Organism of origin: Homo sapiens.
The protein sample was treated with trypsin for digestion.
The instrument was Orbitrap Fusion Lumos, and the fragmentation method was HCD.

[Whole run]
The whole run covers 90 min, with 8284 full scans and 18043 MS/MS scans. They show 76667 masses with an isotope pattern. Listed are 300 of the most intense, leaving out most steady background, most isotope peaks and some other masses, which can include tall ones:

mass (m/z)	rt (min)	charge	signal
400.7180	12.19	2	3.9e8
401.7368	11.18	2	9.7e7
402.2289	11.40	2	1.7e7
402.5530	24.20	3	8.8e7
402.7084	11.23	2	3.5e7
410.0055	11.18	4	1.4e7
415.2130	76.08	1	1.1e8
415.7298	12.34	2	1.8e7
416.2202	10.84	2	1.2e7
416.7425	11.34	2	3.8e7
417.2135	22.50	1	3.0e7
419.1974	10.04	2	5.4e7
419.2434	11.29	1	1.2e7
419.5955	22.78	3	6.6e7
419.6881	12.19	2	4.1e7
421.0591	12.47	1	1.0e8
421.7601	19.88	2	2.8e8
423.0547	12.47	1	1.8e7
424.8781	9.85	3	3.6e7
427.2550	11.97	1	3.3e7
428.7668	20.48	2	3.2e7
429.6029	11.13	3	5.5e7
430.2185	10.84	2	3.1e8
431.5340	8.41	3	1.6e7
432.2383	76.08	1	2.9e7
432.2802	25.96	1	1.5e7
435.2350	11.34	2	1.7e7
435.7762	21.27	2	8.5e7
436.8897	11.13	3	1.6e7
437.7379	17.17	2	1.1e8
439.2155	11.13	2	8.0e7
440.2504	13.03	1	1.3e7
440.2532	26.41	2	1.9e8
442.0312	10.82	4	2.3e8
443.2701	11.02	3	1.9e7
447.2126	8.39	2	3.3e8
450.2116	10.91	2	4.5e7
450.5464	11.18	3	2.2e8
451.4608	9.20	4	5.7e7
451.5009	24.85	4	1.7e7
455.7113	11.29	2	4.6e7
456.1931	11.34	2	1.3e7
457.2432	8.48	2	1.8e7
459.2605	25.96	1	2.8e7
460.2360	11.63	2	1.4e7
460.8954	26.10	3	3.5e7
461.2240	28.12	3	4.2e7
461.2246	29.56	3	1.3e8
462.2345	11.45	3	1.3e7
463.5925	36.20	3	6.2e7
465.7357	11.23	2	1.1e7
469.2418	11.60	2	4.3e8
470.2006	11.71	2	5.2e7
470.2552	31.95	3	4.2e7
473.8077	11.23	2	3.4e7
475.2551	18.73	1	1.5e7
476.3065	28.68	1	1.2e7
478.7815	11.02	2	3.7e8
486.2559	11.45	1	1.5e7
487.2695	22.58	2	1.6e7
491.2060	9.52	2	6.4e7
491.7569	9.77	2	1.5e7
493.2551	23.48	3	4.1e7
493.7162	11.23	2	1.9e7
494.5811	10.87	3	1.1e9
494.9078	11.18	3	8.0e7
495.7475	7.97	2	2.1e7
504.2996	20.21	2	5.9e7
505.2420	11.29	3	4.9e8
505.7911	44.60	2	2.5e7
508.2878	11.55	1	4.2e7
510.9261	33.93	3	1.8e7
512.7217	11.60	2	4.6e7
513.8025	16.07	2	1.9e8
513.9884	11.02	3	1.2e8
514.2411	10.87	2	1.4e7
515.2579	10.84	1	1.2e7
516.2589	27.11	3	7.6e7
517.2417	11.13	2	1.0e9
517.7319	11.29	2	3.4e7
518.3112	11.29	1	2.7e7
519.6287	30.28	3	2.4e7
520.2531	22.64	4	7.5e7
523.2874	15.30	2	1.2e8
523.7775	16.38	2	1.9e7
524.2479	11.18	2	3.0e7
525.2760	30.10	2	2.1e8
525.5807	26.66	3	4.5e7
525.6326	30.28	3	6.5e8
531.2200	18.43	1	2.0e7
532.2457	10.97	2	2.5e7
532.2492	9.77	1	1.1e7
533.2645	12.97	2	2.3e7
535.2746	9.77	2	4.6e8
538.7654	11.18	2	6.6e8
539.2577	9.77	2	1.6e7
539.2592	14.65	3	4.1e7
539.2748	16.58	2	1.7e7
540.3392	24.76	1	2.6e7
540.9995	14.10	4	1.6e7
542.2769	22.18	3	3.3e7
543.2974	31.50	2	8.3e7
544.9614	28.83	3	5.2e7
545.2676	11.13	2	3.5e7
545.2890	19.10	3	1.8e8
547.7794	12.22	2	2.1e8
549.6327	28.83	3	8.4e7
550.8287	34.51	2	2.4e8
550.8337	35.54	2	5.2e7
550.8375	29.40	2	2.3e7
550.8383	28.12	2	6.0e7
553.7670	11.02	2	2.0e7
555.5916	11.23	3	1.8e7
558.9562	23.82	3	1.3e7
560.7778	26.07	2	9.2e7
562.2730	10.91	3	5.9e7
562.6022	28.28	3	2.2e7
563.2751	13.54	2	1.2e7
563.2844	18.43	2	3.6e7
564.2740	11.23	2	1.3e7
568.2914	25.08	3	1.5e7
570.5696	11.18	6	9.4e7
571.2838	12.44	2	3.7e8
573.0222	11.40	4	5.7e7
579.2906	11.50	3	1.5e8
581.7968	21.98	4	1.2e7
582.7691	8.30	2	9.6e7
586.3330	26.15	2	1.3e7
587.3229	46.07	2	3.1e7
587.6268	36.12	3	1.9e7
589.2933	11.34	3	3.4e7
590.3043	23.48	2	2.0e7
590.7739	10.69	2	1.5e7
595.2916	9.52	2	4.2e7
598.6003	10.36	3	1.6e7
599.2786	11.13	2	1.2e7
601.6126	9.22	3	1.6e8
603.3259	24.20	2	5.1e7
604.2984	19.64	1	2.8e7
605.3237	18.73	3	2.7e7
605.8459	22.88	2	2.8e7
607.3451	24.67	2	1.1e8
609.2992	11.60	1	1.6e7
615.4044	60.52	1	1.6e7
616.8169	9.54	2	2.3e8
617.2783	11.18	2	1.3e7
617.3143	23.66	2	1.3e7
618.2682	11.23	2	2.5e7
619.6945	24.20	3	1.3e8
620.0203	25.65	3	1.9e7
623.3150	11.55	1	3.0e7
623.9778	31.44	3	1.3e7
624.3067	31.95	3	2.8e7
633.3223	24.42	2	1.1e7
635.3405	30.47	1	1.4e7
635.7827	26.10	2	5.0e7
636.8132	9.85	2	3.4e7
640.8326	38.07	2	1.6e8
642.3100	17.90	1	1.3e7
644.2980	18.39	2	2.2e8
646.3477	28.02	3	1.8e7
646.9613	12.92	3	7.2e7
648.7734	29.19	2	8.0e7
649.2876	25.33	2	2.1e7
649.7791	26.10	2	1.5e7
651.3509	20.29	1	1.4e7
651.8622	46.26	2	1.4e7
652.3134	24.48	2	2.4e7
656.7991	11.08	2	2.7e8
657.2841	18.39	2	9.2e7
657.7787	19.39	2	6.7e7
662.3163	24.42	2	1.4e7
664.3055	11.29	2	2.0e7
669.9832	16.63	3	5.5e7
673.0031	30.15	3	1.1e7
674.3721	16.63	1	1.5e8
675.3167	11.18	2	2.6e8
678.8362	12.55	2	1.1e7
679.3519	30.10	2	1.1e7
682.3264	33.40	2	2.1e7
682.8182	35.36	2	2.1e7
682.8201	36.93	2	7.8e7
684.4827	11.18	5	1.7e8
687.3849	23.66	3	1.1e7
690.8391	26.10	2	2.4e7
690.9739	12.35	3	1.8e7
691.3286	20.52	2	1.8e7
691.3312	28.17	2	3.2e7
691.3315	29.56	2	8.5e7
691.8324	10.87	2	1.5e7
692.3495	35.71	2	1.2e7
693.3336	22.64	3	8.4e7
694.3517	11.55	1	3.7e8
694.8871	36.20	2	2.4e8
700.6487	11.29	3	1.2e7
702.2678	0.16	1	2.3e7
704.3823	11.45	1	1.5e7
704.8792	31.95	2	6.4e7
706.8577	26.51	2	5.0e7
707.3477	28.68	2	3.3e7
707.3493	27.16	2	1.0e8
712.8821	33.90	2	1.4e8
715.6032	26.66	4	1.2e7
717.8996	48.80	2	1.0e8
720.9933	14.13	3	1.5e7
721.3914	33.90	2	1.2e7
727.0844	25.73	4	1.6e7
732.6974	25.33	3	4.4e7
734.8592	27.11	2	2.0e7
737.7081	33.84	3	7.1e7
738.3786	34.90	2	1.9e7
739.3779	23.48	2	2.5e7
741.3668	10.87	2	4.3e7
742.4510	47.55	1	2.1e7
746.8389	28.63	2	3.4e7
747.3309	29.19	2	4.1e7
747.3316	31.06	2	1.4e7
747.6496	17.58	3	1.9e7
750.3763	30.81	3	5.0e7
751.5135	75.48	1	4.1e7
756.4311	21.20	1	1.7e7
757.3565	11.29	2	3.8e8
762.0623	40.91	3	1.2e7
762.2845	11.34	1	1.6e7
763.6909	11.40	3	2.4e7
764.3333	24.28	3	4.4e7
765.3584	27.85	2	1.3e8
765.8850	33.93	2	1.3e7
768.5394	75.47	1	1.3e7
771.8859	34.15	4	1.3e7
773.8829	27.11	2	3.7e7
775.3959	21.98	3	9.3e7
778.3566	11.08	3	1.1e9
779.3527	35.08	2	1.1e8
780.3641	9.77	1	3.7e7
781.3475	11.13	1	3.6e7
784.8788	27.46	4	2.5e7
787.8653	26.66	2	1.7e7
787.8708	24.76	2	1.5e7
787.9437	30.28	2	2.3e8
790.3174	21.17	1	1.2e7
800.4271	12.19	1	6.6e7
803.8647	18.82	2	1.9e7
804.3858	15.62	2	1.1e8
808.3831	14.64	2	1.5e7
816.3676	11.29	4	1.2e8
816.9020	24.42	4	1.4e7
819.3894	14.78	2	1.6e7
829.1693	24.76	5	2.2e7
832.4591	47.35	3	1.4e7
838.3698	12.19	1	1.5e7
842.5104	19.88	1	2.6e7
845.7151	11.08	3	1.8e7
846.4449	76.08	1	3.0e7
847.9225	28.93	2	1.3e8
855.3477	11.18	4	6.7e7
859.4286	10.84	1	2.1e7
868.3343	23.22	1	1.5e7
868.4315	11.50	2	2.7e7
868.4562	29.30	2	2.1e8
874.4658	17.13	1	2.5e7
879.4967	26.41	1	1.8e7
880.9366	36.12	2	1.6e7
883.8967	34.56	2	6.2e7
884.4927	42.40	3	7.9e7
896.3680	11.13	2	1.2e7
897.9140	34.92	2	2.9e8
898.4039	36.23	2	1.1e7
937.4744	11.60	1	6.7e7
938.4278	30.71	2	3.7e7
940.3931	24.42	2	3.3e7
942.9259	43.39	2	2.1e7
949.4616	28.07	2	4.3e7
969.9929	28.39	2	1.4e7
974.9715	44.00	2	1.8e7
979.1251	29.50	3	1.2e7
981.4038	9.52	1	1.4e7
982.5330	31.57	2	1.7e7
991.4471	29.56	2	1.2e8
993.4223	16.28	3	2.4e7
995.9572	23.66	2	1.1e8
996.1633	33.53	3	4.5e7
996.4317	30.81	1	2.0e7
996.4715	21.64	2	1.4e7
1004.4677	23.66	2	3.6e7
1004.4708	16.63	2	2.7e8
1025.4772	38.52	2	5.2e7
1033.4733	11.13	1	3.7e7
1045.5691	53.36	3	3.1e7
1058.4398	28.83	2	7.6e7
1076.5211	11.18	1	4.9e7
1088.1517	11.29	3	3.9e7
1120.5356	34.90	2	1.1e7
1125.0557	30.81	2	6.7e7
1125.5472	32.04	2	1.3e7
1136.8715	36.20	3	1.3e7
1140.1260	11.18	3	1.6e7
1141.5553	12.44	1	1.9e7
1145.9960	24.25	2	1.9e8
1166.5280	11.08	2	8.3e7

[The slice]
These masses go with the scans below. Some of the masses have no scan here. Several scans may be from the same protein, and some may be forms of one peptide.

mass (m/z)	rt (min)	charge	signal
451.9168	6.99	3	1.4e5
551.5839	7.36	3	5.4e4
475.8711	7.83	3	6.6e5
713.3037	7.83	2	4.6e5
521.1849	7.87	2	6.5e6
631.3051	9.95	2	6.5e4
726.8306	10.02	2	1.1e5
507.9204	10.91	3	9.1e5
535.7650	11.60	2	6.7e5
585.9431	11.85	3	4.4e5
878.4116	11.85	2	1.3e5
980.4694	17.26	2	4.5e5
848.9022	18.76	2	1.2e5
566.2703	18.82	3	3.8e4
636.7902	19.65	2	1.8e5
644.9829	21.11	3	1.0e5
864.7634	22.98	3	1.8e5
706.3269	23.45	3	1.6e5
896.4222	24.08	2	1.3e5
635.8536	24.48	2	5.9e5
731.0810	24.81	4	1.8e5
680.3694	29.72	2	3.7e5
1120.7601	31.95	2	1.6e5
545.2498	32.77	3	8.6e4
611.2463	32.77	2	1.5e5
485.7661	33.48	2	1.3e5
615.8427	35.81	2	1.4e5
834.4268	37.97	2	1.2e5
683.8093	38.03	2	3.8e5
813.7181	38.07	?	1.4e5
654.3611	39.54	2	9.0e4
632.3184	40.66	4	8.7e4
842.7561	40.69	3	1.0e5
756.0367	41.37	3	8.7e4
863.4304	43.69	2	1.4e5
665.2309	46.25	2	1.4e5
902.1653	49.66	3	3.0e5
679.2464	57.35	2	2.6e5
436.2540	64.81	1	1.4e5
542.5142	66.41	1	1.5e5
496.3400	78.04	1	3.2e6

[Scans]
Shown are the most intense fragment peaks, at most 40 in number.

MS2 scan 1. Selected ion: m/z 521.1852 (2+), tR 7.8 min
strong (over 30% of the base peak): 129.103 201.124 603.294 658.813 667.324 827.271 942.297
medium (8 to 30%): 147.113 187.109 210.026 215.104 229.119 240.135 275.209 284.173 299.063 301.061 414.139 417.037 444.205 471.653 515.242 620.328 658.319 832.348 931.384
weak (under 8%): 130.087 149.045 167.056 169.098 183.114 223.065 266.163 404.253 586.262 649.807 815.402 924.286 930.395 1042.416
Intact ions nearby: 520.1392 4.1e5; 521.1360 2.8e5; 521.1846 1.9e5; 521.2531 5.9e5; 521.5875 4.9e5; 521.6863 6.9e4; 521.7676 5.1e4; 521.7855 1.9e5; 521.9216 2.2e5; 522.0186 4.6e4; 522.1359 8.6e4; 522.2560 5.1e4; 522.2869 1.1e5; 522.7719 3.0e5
Hits: none found

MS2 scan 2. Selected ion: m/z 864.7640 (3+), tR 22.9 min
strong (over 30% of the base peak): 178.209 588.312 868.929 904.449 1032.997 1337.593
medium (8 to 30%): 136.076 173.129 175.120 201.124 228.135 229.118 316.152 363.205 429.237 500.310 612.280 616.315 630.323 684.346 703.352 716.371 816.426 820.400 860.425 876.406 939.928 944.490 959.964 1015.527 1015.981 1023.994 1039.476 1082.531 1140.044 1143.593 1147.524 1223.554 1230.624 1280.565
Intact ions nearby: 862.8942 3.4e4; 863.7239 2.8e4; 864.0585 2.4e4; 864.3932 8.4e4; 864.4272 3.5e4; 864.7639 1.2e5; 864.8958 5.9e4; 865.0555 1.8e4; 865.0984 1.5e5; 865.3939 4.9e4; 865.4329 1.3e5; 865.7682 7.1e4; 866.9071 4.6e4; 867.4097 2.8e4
Hits:
#1 LSLDVEQAPSGQHSQAQLSGQQQR, confident
Annotation: 868.929 is y_16 2+, 904.449 is y_17 2+, 1032.997 is y_19 2+, 959.964 is y_18-NH3 2+, 816.426 is y_7, 703.352 is y_6, 1230.624 is y_11, 429.237 is b_4, 1140.044 is y_21 2+, 1023.994 is y_19-H2O 2+, 316.152 is internal SLD, 1015.527 is y_9, 201.124 is b_2, 175.120 is y_1, 173.129 is a_2, 820.400 is y_15 2+, 944.490 is y_8, 229.118 is internal LD, 860.425 is y_16-NH3 2+, 1143.593 is y_10, 1082.531 is y_20 2+, 684.346 is y_12 2+, 616.315 is y_5

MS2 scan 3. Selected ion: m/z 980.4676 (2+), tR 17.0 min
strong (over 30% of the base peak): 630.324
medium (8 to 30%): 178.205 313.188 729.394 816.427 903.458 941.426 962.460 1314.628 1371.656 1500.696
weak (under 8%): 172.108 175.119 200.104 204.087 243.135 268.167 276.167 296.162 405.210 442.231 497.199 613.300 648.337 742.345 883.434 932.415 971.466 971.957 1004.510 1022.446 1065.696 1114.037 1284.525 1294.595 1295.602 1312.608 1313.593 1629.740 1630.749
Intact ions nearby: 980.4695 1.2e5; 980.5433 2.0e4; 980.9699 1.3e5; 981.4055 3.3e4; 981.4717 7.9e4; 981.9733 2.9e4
Hits: unassigned

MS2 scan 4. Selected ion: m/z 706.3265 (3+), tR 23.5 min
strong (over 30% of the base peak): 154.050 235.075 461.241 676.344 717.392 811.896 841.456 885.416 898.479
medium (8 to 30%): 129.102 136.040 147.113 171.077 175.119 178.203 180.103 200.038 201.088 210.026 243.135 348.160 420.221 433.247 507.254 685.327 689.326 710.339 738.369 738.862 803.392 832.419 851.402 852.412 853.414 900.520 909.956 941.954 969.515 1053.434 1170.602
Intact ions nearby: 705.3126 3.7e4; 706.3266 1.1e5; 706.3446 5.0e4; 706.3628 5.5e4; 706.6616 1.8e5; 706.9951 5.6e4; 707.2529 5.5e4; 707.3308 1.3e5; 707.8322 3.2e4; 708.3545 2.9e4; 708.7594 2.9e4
Hits:
#1 SM[Oxidation]IM[Oxidation]FGSQENKDPLSASSR, confident
Annotation: 717.392 is y_7, 235.075 is b_2, 811.896 is y_15 2+, 885.416 is y_16 2+, 832.419 is y_8, 853.414 is y_16-CH4SO 2+, 941.954 is y_17 2+, 348.160 is b_3, 507.254 is y_5, 909.956 is y_17-CH4SO 2+, 171.077 is b_2-CH4SO, 175.119 is y_1, 420.221 is y_4

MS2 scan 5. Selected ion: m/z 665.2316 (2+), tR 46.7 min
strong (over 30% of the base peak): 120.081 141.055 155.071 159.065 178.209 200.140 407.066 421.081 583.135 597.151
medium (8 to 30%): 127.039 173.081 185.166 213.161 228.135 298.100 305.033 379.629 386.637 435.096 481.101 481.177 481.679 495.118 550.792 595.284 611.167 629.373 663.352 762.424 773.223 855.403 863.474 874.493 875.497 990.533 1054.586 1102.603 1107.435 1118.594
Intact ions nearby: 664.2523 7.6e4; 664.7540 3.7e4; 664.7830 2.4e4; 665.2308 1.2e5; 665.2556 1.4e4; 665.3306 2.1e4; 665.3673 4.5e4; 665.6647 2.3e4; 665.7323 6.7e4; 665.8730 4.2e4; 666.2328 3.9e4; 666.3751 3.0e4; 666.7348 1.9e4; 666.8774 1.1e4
Hits: unknown

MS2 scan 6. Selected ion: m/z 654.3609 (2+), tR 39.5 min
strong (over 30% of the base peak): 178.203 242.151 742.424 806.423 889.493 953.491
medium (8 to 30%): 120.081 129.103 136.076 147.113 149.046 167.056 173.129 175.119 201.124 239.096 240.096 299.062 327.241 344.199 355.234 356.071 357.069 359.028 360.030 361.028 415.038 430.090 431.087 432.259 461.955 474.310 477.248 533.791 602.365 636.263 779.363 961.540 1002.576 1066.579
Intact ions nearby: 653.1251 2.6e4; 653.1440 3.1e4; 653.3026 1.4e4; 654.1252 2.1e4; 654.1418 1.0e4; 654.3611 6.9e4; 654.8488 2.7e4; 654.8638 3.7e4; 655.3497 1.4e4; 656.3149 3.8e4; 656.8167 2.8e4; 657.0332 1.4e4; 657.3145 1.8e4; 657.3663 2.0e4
Hits:
#1 AGLLFGM[Oxidation]GLSGIR, confident
Annotation: 953.491 is y_9, 242.151 is b_3, 806.423 is y_8, 889.493 is y_9-CH4SO, 742.424 is y_8-CH4SO, 602.365 is y_6, 355.234 is b_4, 120.081 is Imm-F, 432.259 is y_4, 175.119 is y_1, 477.248 is y_9 2+, 327.241 is a_4, 533.791 is y_10 2+, 1002.576 is y_10-CH4SO, 173.129 is internal LS-CO, 1066.579 is y_10, 201.124 is internal LS

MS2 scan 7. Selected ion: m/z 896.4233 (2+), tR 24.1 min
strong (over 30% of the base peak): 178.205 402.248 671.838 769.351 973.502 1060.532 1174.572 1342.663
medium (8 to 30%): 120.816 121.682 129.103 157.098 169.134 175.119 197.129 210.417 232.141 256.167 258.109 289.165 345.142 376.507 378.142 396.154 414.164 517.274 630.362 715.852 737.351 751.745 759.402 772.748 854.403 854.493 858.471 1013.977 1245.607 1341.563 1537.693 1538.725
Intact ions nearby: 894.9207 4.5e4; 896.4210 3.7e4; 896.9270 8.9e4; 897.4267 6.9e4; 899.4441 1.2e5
Hits:
#1 TSSSSPANSDVEIDGIGR, confident
Annotation: 1342.663 is y_13, 671.838 is y_13 2+, 402.248 is y_4, 973.502 is y_9, 1174.572 is y_11, 1060.532 is y_10, 258.109 is b_3-H2O, 175.119 is y_1, 858.471 is y_8, 630.362 is y_6, 1245.607 is y_12, 759.402 is y_7, 517.274 is y_5, 232.141 is y_2, 345.142 is b_4-H2O

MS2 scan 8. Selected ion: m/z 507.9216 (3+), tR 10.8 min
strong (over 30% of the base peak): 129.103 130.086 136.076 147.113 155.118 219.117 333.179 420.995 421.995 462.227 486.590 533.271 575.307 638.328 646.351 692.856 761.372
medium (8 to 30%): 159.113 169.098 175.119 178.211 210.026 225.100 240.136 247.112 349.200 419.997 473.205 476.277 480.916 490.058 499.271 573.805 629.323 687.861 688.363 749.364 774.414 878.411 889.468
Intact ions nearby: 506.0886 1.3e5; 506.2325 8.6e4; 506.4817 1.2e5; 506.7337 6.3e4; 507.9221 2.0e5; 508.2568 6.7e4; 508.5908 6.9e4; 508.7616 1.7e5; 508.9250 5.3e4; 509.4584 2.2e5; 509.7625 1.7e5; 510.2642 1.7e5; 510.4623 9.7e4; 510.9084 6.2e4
Hits:
#1 M[Oxidation]VEKEKDALEGEK, confident
Annotation: 486.590 is parent-CH4SO 3+, 129.103 is y_1-H2O, 646.351 is y_6, 219.117 is a_2, 761.372 is y_7, 462.227 is y_4, 333.179 is y_3, 147.113 is y_1, 638.328 is y_11 2+, 575.307 is y_5, 130.086 is y_1-NH3, 629.323 is y_6-NH3, 688.363 is y_12 2+ 13C, 573.805 is y_10 2+, 889.468 is y_8, 687.861 is y_12 2+, 247.112 is b_2

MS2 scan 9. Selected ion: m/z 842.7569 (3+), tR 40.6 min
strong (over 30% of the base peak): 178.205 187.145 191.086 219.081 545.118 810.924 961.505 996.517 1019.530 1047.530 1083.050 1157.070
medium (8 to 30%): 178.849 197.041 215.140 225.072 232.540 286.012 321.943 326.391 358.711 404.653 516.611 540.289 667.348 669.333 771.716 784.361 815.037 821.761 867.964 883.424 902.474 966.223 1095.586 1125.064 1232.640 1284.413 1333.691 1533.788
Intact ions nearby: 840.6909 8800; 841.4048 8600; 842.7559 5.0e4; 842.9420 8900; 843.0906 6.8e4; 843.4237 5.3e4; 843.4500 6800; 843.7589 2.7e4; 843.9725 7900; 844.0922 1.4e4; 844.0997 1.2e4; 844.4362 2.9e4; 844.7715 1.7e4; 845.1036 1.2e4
Hits:
#1 TLM[Oxidation]AGDSTLSTVTHVIVDEVHER, confident
Annotation: 187.145 is a_2, 996.517 is y_8, 1047.530 is y_19 2+, 1083.050 is y_20 2+, 961.505 is y_17 2+, 191.086 is internal M[Oxidation]A-CO, 810.924 is y_14 2+, 219.081 is internal M[Oxidation]A, 215.140 is b_2, 1095.586 is y_9, 1232.640 is y_10, 883.424 is y_7, 1333.691 is y_11, 540.289 is y_4, 669.333 is y_5, 784.361 is y_6, 667.348 is y_11 2+

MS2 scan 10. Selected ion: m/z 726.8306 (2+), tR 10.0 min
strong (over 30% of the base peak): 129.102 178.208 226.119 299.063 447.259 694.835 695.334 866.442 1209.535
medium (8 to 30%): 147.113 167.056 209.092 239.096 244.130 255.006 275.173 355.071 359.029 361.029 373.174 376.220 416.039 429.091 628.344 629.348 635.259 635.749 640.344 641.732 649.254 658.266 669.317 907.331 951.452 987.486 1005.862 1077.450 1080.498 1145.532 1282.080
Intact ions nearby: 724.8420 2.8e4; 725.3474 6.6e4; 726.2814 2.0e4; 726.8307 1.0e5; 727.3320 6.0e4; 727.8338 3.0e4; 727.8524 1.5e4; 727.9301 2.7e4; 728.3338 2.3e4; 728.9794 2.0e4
Hits:
#1 DKEEEM[Oxidation]EVATQK, confident
Annotation: 129.102 is y_1-H2O, 226.119 is b_2-H2O, 695.334 is parent-CH4SO 2+ 13C, 694.835 is parent-CH4SO 2+, 447.259 is y_4, 1209.535 is y_10, 373.174 is b_3, 1145.532 is y_10-CH4SO, 275.173 is y_2, 244.130 is b_2, 147.113 is y_1, 376.220 is y_3, 951.452 is y_8, 1080.498 is y_9, 1077.450 is b_9, 907.331 is b_7, 669.317 is y_11 2+

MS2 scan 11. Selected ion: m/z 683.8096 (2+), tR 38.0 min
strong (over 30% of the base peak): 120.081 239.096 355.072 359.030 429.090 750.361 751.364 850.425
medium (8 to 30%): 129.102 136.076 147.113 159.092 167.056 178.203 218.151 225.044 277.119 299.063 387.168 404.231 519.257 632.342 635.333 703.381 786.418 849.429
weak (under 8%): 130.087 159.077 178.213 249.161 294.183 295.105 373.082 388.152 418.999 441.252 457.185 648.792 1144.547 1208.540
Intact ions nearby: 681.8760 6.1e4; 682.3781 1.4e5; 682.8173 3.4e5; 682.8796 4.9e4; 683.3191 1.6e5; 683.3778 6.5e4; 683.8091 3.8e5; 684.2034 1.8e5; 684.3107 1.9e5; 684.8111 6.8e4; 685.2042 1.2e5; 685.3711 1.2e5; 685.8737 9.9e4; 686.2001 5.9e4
Hits:
#1 ASN[Deamidated]GWM[Oxidation]ALDWAK, fairly confident
Annotation: 703.381 is y_6, 147.113 is y_1, 519.257 is y_4, 159.092 is Imm-W, 218.151 is y_2, 404.231 is y_3, 786.418 is y_7-CH4SO, 632.342 is y_5, 129.102 is y_1-H2O, 159.077 is b_2, 1208.540 is y_10, 130.087 is y_1-NH3, 1144.547 is y_10-CH4SO

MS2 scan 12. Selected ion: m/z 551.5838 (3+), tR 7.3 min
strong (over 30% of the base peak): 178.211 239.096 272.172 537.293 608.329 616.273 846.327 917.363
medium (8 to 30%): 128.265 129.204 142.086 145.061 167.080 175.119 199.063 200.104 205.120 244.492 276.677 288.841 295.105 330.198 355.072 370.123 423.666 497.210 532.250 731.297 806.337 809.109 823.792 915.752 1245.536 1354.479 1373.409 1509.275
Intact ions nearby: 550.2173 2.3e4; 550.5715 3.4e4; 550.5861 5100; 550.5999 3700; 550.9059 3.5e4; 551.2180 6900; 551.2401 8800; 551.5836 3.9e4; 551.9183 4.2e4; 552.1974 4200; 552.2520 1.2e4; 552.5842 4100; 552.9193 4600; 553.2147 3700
Hits:
#1 ARGSEDDDAQAQHPR, confident
Annotation: 846.327 is b_8, 608.329 is y_5, 537.293 is y_4, 272.172 is y_2, 917.363 is b_9, 616.273 is b_6, 423.666 is b_8 2+, 175.119 is y_1, 731.297 is b_7, 205.120 is y_3 2+, 200.104 is internal AQ, 145.061 is internal GS

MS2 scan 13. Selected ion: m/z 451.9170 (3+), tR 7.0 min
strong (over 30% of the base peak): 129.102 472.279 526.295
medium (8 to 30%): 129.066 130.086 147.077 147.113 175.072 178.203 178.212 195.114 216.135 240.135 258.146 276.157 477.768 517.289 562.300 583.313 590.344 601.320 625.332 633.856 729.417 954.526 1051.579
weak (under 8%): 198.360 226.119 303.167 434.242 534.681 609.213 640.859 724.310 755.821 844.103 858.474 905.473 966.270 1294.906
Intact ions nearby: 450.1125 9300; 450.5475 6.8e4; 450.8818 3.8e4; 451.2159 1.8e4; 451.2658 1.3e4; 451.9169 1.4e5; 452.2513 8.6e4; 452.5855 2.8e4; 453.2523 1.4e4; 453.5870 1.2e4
Hits:
#1 SSKPPQKEPVEK, confident
Annotation: 129.102 is y_1-H2O, 526.295 is y_9 2+, 472.279 is y_4, 147.113 is y_1, 477.768 is y_8 2+, 147.077 is a_2, 590.344 is y_10 2+, 130.086 is y_1-NH3, 276.157 is y_2, 175.072 is b_2, 601.320 is y_5, 1051.579 is y_9, 729.417 is y_6, 258.146 is y_2-H2O, 954.526 is y_8, 240.135 is b_5-H2O 2+, 216.135 is internal SK, 517.289 is y_9-H2O 2+, 195.114 is internal PP, 625.332 is b_6, 633.856 is y_11 2+, 583.313 is y_5-H2O, 303.167 is b_3, 226.119 is internal PQ

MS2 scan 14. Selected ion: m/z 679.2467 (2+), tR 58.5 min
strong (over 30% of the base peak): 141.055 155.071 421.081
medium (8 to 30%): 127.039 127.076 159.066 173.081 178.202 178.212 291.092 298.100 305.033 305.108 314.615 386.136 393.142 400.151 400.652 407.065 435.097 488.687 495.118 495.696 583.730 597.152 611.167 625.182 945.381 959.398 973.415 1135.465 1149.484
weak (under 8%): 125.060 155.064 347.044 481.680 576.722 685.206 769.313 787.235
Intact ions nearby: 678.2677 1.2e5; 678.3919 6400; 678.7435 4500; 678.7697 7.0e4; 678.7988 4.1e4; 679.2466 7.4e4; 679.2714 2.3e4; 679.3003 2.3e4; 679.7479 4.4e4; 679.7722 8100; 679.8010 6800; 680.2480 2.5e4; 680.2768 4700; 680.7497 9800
Hits: none found

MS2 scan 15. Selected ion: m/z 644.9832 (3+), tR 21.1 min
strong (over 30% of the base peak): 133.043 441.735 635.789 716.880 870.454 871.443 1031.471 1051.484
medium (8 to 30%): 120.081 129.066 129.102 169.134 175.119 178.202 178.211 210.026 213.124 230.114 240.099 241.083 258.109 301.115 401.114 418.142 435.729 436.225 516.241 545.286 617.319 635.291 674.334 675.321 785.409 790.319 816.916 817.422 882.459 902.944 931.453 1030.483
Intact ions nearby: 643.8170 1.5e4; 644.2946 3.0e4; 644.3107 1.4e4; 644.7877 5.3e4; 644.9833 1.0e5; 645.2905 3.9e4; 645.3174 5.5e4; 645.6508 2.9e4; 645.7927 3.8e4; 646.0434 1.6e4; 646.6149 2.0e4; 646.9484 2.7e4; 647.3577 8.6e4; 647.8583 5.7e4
Hits:
#1 AGGDAEPRPAEPPAWAGGAR, fairly confident
Annotation: 716.880 is y_14 2+, 1051.484 is b_11, 441.735 is y_9 2+, 785.409 is y_8, 175.119 is y_1, 931.453 is y_19 2+, 617.319 is y_6, 301.115 is b_4, 816.916 is y_16 2+, 882.459 is y_9, 129.066 is b_2, 902.944 is y_18 2+

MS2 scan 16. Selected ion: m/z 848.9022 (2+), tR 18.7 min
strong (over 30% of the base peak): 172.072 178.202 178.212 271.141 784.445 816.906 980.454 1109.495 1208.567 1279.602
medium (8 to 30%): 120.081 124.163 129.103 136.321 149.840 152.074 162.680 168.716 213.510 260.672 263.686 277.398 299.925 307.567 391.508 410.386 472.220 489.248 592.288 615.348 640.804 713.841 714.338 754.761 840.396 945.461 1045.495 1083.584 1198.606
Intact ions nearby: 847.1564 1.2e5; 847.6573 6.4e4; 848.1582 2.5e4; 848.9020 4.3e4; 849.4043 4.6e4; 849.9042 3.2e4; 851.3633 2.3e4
Hits:
#1 GNVFAVEAENREM[Oxidation]SK, fairly confident
Annotation: 816.906 is parent-CH4SO 2+, 271.141 is b_3, 1109.495 is y_9, 172.072 is b_2, 1279.602 is y_11, 980.454 is y_8, 1208.567 is y_10, 489.248 is b_5, 1045.495 is y_9-CH4SO, 714.338 is y_12 2+ 13C, 472.220 is b_5-NH3, 713.841 is y_12 2+, 840.396 is parent-NH3 2+, 129.103 is y_1-H2O, 120.081 is Imm-F

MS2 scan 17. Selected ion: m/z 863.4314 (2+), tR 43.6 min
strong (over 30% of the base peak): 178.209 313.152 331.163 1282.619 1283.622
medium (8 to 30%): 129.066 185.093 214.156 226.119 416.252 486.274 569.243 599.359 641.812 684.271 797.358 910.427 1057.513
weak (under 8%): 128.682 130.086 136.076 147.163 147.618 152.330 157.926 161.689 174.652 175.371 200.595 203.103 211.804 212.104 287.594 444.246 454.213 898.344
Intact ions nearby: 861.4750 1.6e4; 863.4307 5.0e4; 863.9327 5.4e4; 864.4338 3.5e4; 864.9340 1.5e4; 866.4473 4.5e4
Hits:
#1 TTQIPQFLLDDC[Carbamidomethyl]FK, confident
Annotation: 1283.622 is y_10 13C, 1282.619 is y_10, 313.152 is b_3-H2O, 331.163 is b_3, 185.093 is b_2-H2O, 797.358 is y_6, 569.243 is y_4, 1057.513 is y_8, 226.119 is internal PQ, 684.271 is y_5, 910.427 is y_7, 416.252 is a_4, 641.812 is y_10 2+, 599.359 is internal PQFLL, 486.274 is internal IPQF, 444.246 is b_4, 203.103 is b_2, 454.213 is y_3, 130.086 is y_1-NH3

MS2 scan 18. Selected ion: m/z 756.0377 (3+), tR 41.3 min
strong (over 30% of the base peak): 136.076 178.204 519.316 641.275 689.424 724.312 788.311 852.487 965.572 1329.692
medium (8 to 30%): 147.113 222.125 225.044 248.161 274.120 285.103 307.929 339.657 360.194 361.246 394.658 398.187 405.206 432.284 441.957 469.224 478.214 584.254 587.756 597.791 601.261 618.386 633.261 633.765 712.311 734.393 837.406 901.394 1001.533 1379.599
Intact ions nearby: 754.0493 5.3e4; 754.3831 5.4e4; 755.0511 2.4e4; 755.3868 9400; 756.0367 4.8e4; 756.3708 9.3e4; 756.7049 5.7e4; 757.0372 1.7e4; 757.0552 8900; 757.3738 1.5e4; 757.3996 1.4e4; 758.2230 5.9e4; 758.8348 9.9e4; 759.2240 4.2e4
Hits: none found

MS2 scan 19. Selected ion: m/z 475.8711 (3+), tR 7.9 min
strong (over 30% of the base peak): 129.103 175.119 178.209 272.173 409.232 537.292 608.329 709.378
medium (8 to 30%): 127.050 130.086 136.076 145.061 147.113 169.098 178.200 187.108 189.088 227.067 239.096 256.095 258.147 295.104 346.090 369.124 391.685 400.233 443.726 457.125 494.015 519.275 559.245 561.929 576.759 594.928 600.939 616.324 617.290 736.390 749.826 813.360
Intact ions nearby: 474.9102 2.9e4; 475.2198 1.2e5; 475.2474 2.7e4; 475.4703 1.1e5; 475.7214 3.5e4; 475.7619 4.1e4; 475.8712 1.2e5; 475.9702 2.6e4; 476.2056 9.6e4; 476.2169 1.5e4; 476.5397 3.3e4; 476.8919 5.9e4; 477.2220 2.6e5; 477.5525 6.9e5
Relative to scan 12, the neutral mass is about 227.14 Da lighter. Shared peaks include scan 12's y_1, y_2, y_4 and y_5.
Hits:
#1 GSEDDDAQAQHPR, confident
Annotation: 272.173 is y_2, 608.329 is y_5, 175.119 is y_1, 409.232 is y_3, 537.292 is y_4, 736.390 is y_6, 576.759 is y_10 2+, 145.061 is b_2, 256.095 is b_3-H2O, 127.050 is b_2-H2O, 346.090 is internal DDD

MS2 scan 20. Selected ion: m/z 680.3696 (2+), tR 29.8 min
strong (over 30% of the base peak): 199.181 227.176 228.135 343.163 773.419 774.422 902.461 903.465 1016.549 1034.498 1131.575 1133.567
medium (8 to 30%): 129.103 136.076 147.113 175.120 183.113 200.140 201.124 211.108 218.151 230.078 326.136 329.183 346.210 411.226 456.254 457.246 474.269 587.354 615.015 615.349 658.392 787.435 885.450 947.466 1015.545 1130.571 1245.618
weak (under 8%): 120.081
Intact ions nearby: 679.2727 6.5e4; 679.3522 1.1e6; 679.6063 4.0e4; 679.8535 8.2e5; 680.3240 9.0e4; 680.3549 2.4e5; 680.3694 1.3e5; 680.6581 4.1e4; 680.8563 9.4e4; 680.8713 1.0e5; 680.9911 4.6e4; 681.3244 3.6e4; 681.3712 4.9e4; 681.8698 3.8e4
Hits:
#1 LIVSC[Carbamidomethyl]EQEILR, confident
Annotation: 1133.567 is y_9, 1034.498 is y_8, 199.181 is a_2, 227.176 is b_2, 658.392 is y_5, 947.466 is y_7, 175.120 is y_1, 787.435 is y_6
Another precursor seems to contribute: LNDLEDALQQAK, 2+, precursor 679.35. Ions: 147.113 is y_1, 218.151 is y_2, 228.135 is b_2, 343.163 is b_3, 346.210 is y_3, 474.269 is y_4, 587.354 is y_5, 773.419 is y_7, 902.461 is y_8, 1015.545 is y_9, 1130.571 is y_10

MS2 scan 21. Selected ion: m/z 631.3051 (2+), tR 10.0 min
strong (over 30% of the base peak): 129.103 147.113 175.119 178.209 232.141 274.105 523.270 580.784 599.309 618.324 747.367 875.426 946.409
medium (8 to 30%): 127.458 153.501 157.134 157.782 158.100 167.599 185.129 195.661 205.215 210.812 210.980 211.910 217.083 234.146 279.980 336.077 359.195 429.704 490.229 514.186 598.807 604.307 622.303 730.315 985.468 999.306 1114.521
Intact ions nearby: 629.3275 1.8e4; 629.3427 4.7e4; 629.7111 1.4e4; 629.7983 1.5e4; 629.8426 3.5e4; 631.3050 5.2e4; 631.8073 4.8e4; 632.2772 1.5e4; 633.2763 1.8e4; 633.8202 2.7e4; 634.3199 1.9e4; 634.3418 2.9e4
Hits:
#1 TDGLQEKEEGR, confident
Annotation: 523.270 is y_9 2+, 747.367 is y_6, 580.784 is y_10 2+, 618.324 is y_5, 175.119 is y_1, 875.426 is y_7, 232.141 is y_2, 274.105 is b_3, 490.229 is y_4, 622.303 is parent-H2O 2+, 217.083 is b_2, 429.704 is y_7-NH3 2+

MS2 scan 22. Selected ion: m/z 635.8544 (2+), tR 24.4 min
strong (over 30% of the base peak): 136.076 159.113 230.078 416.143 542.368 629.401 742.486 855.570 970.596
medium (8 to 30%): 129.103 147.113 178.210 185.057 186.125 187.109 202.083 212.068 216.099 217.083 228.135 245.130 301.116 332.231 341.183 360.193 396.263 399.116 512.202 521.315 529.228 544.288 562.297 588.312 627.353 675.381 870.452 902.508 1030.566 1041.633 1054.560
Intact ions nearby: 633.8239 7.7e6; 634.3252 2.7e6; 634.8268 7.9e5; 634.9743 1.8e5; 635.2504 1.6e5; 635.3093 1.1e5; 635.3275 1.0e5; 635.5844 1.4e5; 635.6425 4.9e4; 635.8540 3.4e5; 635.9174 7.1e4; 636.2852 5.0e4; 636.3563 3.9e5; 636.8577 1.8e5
Hits:
#1 GDQDLILLEVR, leaning
#2 GDQLDILLEVR, doubtful
Annotation for the first candidate: 629.401 is y_5, 742.486 is y_6, 970.596 is y_8, 416.143 is b_4, 855.570 is y_7, 301.116 is b_3, 529.228 is b_5, 399.116 is b_4-NH3, 512.202 is b_5-NH3

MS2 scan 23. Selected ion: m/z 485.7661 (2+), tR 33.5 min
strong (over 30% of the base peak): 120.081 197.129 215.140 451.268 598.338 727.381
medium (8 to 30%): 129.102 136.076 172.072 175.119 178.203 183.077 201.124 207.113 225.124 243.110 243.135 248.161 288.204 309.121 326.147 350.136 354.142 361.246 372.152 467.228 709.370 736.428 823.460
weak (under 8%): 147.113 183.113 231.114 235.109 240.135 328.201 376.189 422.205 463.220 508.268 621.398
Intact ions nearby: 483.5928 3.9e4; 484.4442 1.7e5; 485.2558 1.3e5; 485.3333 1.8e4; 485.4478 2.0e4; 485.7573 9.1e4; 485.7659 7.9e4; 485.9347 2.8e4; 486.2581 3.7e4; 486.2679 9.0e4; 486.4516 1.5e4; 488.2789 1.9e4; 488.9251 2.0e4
Hits:
#1 FSDFLLTK, confident
Annotation: 120.081 is Imm-F, 823.460 is y_7, 207.113 is a_2, 736.428 is y_6, 248.161 is y_2, 361.246 is y_3, 129.102 is y_1-H2O, 350.136 is b_3, 463.220 is internal SDFL, 621.398 is y_5, 235.109 is b_2, 376.189 is internal DFL, 147.113 is y_1

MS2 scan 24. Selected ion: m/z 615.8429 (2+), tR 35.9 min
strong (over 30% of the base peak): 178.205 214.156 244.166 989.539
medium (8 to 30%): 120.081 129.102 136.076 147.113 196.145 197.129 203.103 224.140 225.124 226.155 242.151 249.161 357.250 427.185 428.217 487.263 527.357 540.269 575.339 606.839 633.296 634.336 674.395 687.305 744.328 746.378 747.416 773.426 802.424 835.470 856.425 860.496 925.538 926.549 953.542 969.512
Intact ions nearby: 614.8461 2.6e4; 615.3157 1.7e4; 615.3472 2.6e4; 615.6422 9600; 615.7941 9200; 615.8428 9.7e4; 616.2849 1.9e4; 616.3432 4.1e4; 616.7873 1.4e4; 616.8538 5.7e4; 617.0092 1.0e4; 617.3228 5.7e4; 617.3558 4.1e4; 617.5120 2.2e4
Hits:
#1 QISDLM[Oxidation]GLIPK, confident
Annotation: 244.166 is y_2, 214.156 is a_2, 989.539 is y_9, 606.839 is parent-H2O 2+, 969.512 is b_9-H2O, 427.185 is b_4-NH3, 527.357 is y_5, 540.269 is b_5-NH3, 226.155 is y_2-H2O, 147.113 is y_1, 129.102 is y_1-H2O, 856.425 is b_8-H2O, 687.305 is b_6-NH3, 926.549 is y_9-CH4SO 13C, 744.328 is b_7-NH3, 674.395 is y_6, 225.124 is b_2-NH3, 357.250 is y_3, 925.538 is y_9-CH4SO, 224.140 is b_2-H2O, 242.151 is b_2

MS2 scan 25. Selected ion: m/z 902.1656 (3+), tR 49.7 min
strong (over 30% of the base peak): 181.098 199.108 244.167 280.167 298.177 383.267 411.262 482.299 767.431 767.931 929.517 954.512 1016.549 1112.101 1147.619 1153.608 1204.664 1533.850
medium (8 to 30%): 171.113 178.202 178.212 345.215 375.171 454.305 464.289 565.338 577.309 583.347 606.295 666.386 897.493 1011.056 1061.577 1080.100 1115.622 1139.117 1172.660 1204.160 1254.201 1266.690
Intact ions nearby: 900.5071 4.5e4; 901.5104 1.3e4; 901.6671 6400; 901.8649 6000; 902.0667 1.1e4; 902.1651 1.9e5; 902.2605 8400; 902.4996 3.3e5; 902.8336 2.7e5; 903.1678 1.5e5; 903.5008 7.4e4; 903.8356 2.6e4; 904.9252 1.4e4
Hits: no peptide assigned

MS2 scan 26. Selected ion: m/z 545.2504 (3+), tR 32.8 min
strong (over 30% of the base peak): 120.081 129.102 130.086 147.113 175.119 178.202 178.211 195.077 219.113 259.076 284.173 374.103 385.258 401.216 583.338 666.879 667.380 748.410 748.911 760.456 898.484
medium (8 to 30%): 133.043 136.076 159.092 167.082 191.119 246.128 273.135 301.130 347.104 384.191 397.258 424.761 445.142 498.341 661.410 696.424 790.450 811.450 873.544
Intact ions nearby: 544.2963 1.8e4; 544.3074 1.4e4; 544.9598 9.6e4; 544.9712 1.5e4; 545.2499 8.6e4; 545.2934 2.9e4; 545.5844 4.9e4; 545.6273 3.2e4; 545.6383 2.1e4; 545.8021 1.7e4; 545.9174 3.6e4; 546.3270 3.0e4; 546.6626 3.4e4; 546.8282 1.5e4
Hits:
#1 EM[Oxidation]DAC[Carbamidomethyl]LSDIWLHK, confident
Annotation: 898.484 is y_7, 284.173 is y_2, 374.103 is b_3-H2O, 259.076 is b_2-H2O, 129.102 is y_1-H2O, 147.113 is y_1, 583.338 is y_4, 130.086 is y_1-NH3, 811.450 is y_6, 696.424 is y_5, 347.104 is internal DAC[Carbamidomethyl], 159.092 is Imm-W, 397.258 is y_3, 133.043 is Imm-C(cam), 445.142 is b_4-H2O

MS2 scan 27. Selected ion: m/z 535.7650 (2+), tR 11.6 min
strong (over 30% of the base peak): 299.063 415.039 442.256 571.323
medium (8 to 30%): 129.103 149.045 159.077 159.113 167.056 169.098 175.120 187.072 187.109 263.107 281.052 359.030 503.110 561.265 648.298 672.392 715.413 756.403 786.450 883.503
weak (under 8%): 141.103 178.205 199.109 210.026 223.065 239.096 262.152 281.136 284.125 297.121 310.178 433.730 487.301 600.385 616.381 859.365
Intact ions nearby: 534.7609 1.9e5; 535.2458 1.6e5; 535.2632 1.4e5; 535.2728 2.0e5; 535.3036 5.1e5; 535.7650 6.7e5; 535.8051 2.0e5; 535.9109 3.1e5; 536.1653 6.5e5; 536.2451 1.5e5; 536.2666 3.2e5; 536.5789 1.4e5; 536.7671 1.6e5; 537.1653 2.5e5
Hits:
#1 DAQGQPGLER, fairly confident
Annotation: 571.323 is y_5, 756.403 is y_7, 175.120 is y_1, 159.077 is a_2, 187.072 is b_2, 297.121 is b_3-H2O, 433.730 is y_8-H2O 2+

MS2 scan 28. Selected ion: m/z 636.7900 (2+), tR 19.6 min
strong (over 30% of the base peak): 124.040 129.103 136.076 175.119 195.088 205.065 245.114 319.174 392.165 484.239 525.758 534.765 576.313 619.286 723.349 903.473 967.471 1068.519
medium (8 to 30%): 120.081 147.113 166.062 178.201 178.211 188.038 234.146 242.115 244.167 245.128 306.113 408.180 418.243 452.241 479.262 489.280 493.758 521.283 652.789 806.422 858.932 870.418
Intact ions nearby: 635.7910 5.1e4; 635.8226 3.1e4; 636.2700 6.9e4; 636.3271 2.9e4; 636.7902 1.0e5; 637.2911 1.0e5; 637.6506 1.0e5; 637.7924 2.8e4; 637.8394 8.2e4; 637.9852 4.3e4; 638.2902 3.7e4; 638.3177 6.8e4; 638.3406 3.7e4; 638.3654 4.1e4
Hits:
#1 GM[Oxidation]TPFM[Oxidation]SAVSGR, confident
Annotation: 967.471 is y_9, 484.239 is y_9 2+, 903.473 is y_9-CH4SO, 392.165 is internal PFM[Oxidation], 205.065 is b_2, 576.313 is y_6, 525.758 is y_10-H2O 2+, 723.349 is y_7, 534.765 is y_10 2+, 175.119 is y_1, 319.174 is y_3, 1068.519 is y_10, 242.115 is b_3-CH4SO, 306.113 is b_3, 870.418 is y_8, 452.241 is y_9-CH4SO 2+, 806.422 is y_8-CH4SO, 120.081 is Imm-F, 418.243 is y_4, 489.280 is y_5, 245.128 is internal PF

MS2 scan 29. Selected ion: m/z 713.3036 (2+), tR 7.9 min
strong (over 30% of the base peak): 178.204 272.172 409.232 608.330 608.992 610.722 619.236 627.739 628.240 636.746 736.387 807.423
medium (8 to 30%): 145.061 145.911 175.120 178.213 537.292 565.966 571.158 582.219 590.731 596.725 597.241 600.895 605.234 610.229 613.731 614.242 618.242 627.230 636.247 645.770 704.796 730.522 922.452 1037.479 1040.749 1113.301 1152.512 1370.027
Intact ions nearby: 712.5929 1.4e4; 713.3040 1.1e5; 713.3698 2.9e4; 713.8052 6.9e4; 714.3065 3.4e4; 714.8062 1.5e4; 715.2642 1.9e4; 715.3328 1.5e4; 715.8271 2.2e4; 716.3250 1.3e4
The same neutral mass as scan 19, in a different charge state and at about the same time. The peaks in common include that scan's b_2, y_1, y_2, y_3, y_4, y_5 and y_6.
Hits:
#1 GSEDDDAQAQHPR, confident
Annotation: 272.172 is y_2, 608.330 is y_5, 807.423 is y_7, 409.232 is y_3, 736.387 is y_6, 537.292 is y_4, 922.452 is y_8, 1037.479 is y_9, 1152.512 is y_10, 704.796 is parent-NH3 2+, 145.061 is b_2, 175.120 is y_1

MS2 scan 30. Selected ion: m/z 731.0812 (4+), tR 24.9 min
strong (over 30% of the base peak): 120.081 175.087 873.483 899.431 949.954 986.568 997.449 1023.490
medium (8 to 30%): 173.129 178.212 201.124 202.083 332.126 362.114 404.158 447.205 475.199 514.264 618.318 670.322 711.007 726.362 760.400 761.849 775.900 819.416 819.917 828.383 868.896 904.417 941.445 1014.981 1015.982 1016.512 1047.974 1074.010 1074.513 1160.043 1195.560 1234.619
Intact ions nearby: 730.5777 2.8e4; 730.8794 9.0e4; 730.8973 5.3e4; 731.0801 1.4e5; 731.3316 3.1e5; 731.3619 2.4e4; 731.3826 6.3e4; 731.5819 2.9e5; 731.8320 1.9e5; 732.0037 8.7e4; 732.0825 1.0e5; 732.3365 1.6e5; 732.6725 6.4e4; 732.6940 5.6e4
Hits: no peptide assigned

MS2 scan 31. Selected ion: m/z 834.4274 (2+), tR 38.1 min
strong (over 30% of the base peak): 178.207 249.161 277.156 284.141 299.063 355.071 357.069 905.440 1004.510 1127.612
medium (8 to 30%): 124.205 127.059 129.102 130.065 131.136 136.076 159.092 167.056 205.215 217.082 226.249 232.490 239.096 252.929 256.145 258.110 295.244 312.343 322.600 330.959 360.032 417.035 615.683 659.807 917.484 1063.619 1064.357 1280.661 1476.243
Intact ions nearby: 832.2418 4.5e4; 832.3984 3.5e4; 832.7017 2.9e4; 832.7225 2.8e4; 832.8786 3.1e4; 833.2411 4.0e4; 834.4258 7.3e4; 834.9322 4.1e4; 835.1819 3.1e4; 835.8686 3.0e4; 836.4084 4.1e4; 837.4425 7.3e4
Hits:
#1 EQPWPLPVQM[Oxidation]ELGK, tentative
Annotation: 1127.612 is y_10, 917.484 is y_8, 258.110 is b_2, 1063.619 is y_10-CH4SO, 159.092 is Imm-W, 129.102 is y_1-H2O

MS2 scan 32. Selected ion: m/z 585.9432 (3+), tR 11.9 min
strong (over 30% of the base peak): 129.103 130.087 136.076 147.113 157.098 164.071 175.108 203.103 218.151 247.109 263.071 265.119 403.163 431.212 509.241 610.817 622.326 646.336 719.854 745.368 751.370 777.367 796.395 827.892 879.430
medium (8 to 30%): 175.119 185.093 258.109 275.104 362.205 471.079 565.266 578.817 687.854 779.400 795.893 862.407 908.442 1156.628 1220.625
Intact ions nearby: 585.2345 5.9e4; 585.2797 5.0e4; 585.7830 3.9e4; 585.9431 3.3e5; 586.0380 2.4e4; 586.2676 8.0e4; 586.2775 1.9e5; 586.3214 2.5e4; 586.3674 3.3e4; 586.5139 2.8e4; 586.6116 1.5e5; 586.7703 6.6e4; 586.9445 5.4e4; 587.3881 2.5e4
Hits:
#1 TTDM[Oxidation]APSKETEM[Oxidation]ALAK, confident
Annotation: 175.108 is a_2, 777.367 is y_14 2+, 130.087 is y_1-NH3, 610.817 is y_11 2+, 129.103 is y_1-H2O, 745.368 is y_14-CH4SO 2+, 147.113 is y_1, 646.336 is y_12 2+, 203.103 is b_2, 827.892 is y_15 2+, 796.395 is y_15-CH4SO 2+ 13C, 263.071 is internal DM[Oxidation], 719.854 is y_13 2+, 218.151 is y_2, 578.817 is y_11-CH4SO 2+, 908.442 is y_8, 779.400 is y_7, 795.893 is y_15-CH4SO 2+, 1220.625 is y_11, 185.093 is b_2-H2O, 687.854 is y_13-CH4SO 2+, 1156.628 is y_11-CH4SO

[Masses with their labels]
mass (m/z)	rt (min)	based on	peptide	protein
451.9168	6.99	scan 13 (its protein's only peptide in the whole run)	SSKPPQKEPVEK	REST (rests on one peptide)
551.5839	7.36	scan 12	ARGSEDDDAQAQHPR	ANKRD11
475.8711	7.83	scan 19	GSEDDDAQAQHPR	ANKRD11
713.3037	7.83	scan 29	GSEDDDAQAQHPR	ANKRD11
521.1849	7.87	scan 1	unassigned	-
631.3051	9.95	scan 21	TDGLQEKEEGR	ANKRD11
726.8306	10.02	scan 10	DKEEEM[Oxidation]EVATQK	CDC42BPB
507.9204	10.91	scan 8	M[Oxidation]VEKEKDALEGEK	SMC4
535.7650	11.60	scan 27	DAQGQPGLER	SEC16A
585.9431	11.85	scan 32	TTDM[Oxidation]APSKETEM[Oxidation]ALAK	MAP4
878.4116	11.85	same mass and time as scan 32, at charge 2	TTDM[Oxidation]APSKETEM[Oxidation]ALAK	MAP4
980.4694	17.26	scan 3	unassigned	-
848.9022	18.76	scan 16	GNVFAVEAENREM[Oxidation]SK	YTHDC2
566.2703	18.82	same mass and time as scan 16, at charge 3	GNVFAVEAENREM[Oxidation]SK	YTHDC2
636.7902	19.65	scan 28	GM[Oxidation]TPFM[Oxidation]SAVSGR	UBR5
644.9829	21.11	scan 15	AGGDAEPRPAEPPAWAGGAR	-
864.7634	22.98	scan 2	LSLDVEQAPSGQHSQAQLSGQQQR	POLRMT
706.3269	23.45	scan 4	SM[Oxidation]IM[Oxidation]FGSQENKDPLSASSR	UBR5
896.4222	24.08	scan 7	TSSSSPANSDVEIDGIGR	ZFC3H1
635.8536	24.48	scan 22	GDQDLILLEVR (uncertain)	-
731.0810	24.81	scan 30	unassigned	-
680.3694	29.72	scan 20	LIVSC[Carbamidomethyl]EQEILR	ANKRD11
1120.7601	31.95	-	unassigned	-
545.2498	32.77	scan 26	EM[Oxidation]DAC[Carbamidomethyl]LSDIWLHK	YTHDC2
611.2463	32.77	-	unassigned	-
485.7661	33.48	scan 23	FSDFLLTK	YTHDC2
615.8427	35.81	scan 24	QISDLM[Oxidation]GLIPK	UBR5
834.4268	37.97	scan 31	EQPWPLPVQM[Oxidation]ELGK (uncertain)	POLRMT, if the peptide is right
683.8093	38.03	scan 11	ASN[Deamidated]GWM[Oxidation]ALDWAK	YTHDC2
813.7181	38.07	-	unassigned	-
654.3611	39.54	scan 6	AGLLFGM[Oxidation]GLSGIR	ANKRD11
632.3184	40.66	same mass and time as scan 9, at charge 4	TLM[Oxidation]AGDSTLSTVTHVIVDEVHER	YTHDC2
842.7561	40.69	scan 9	TLM[Oxidation]AGDSTLSTVTHVIVDEVHER	YTHDC2
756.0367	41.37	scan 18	unassigned	-
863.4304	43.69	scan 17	TTQIPQFLLDDC[Carbamidomethyl]FK	YTHDC2
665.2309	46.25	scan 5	unassigned	-
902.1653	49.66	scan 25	unassigned	-
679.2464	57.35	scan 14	unassigned	-
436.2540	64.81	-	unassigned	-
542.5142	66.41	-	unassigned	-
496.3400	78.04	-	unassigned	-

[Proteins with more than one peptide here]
- Scans 4, 24 and 28: 3 peptides of E3 ubiquitin-protein ligase UBR5 (UBR5, O95071). These scans cover residues 1113-1124, 1341-1359 and 1794-1804 of its 2799 residues.
- Scans 6, 12, 19, 20, 21 and 29: 5 peptides of Ankyrin repeat domain-containing protein 11 (ANKRD11, Q6UB99). These scans cover residues 94-106, 1146-1156, 2371-2385 and 2526-2536 of its 2663 residues.
- Scans 9, 11, 16, 17, 23 and 26: 6 peptides of 3'-5' RNA helicase YTHDC2 (YTHDC2, Q9H6S0). These scans cover residues 151-165, 223-236, 299-321, 324-331, 468-480 and 537-548 of its 1430 residues.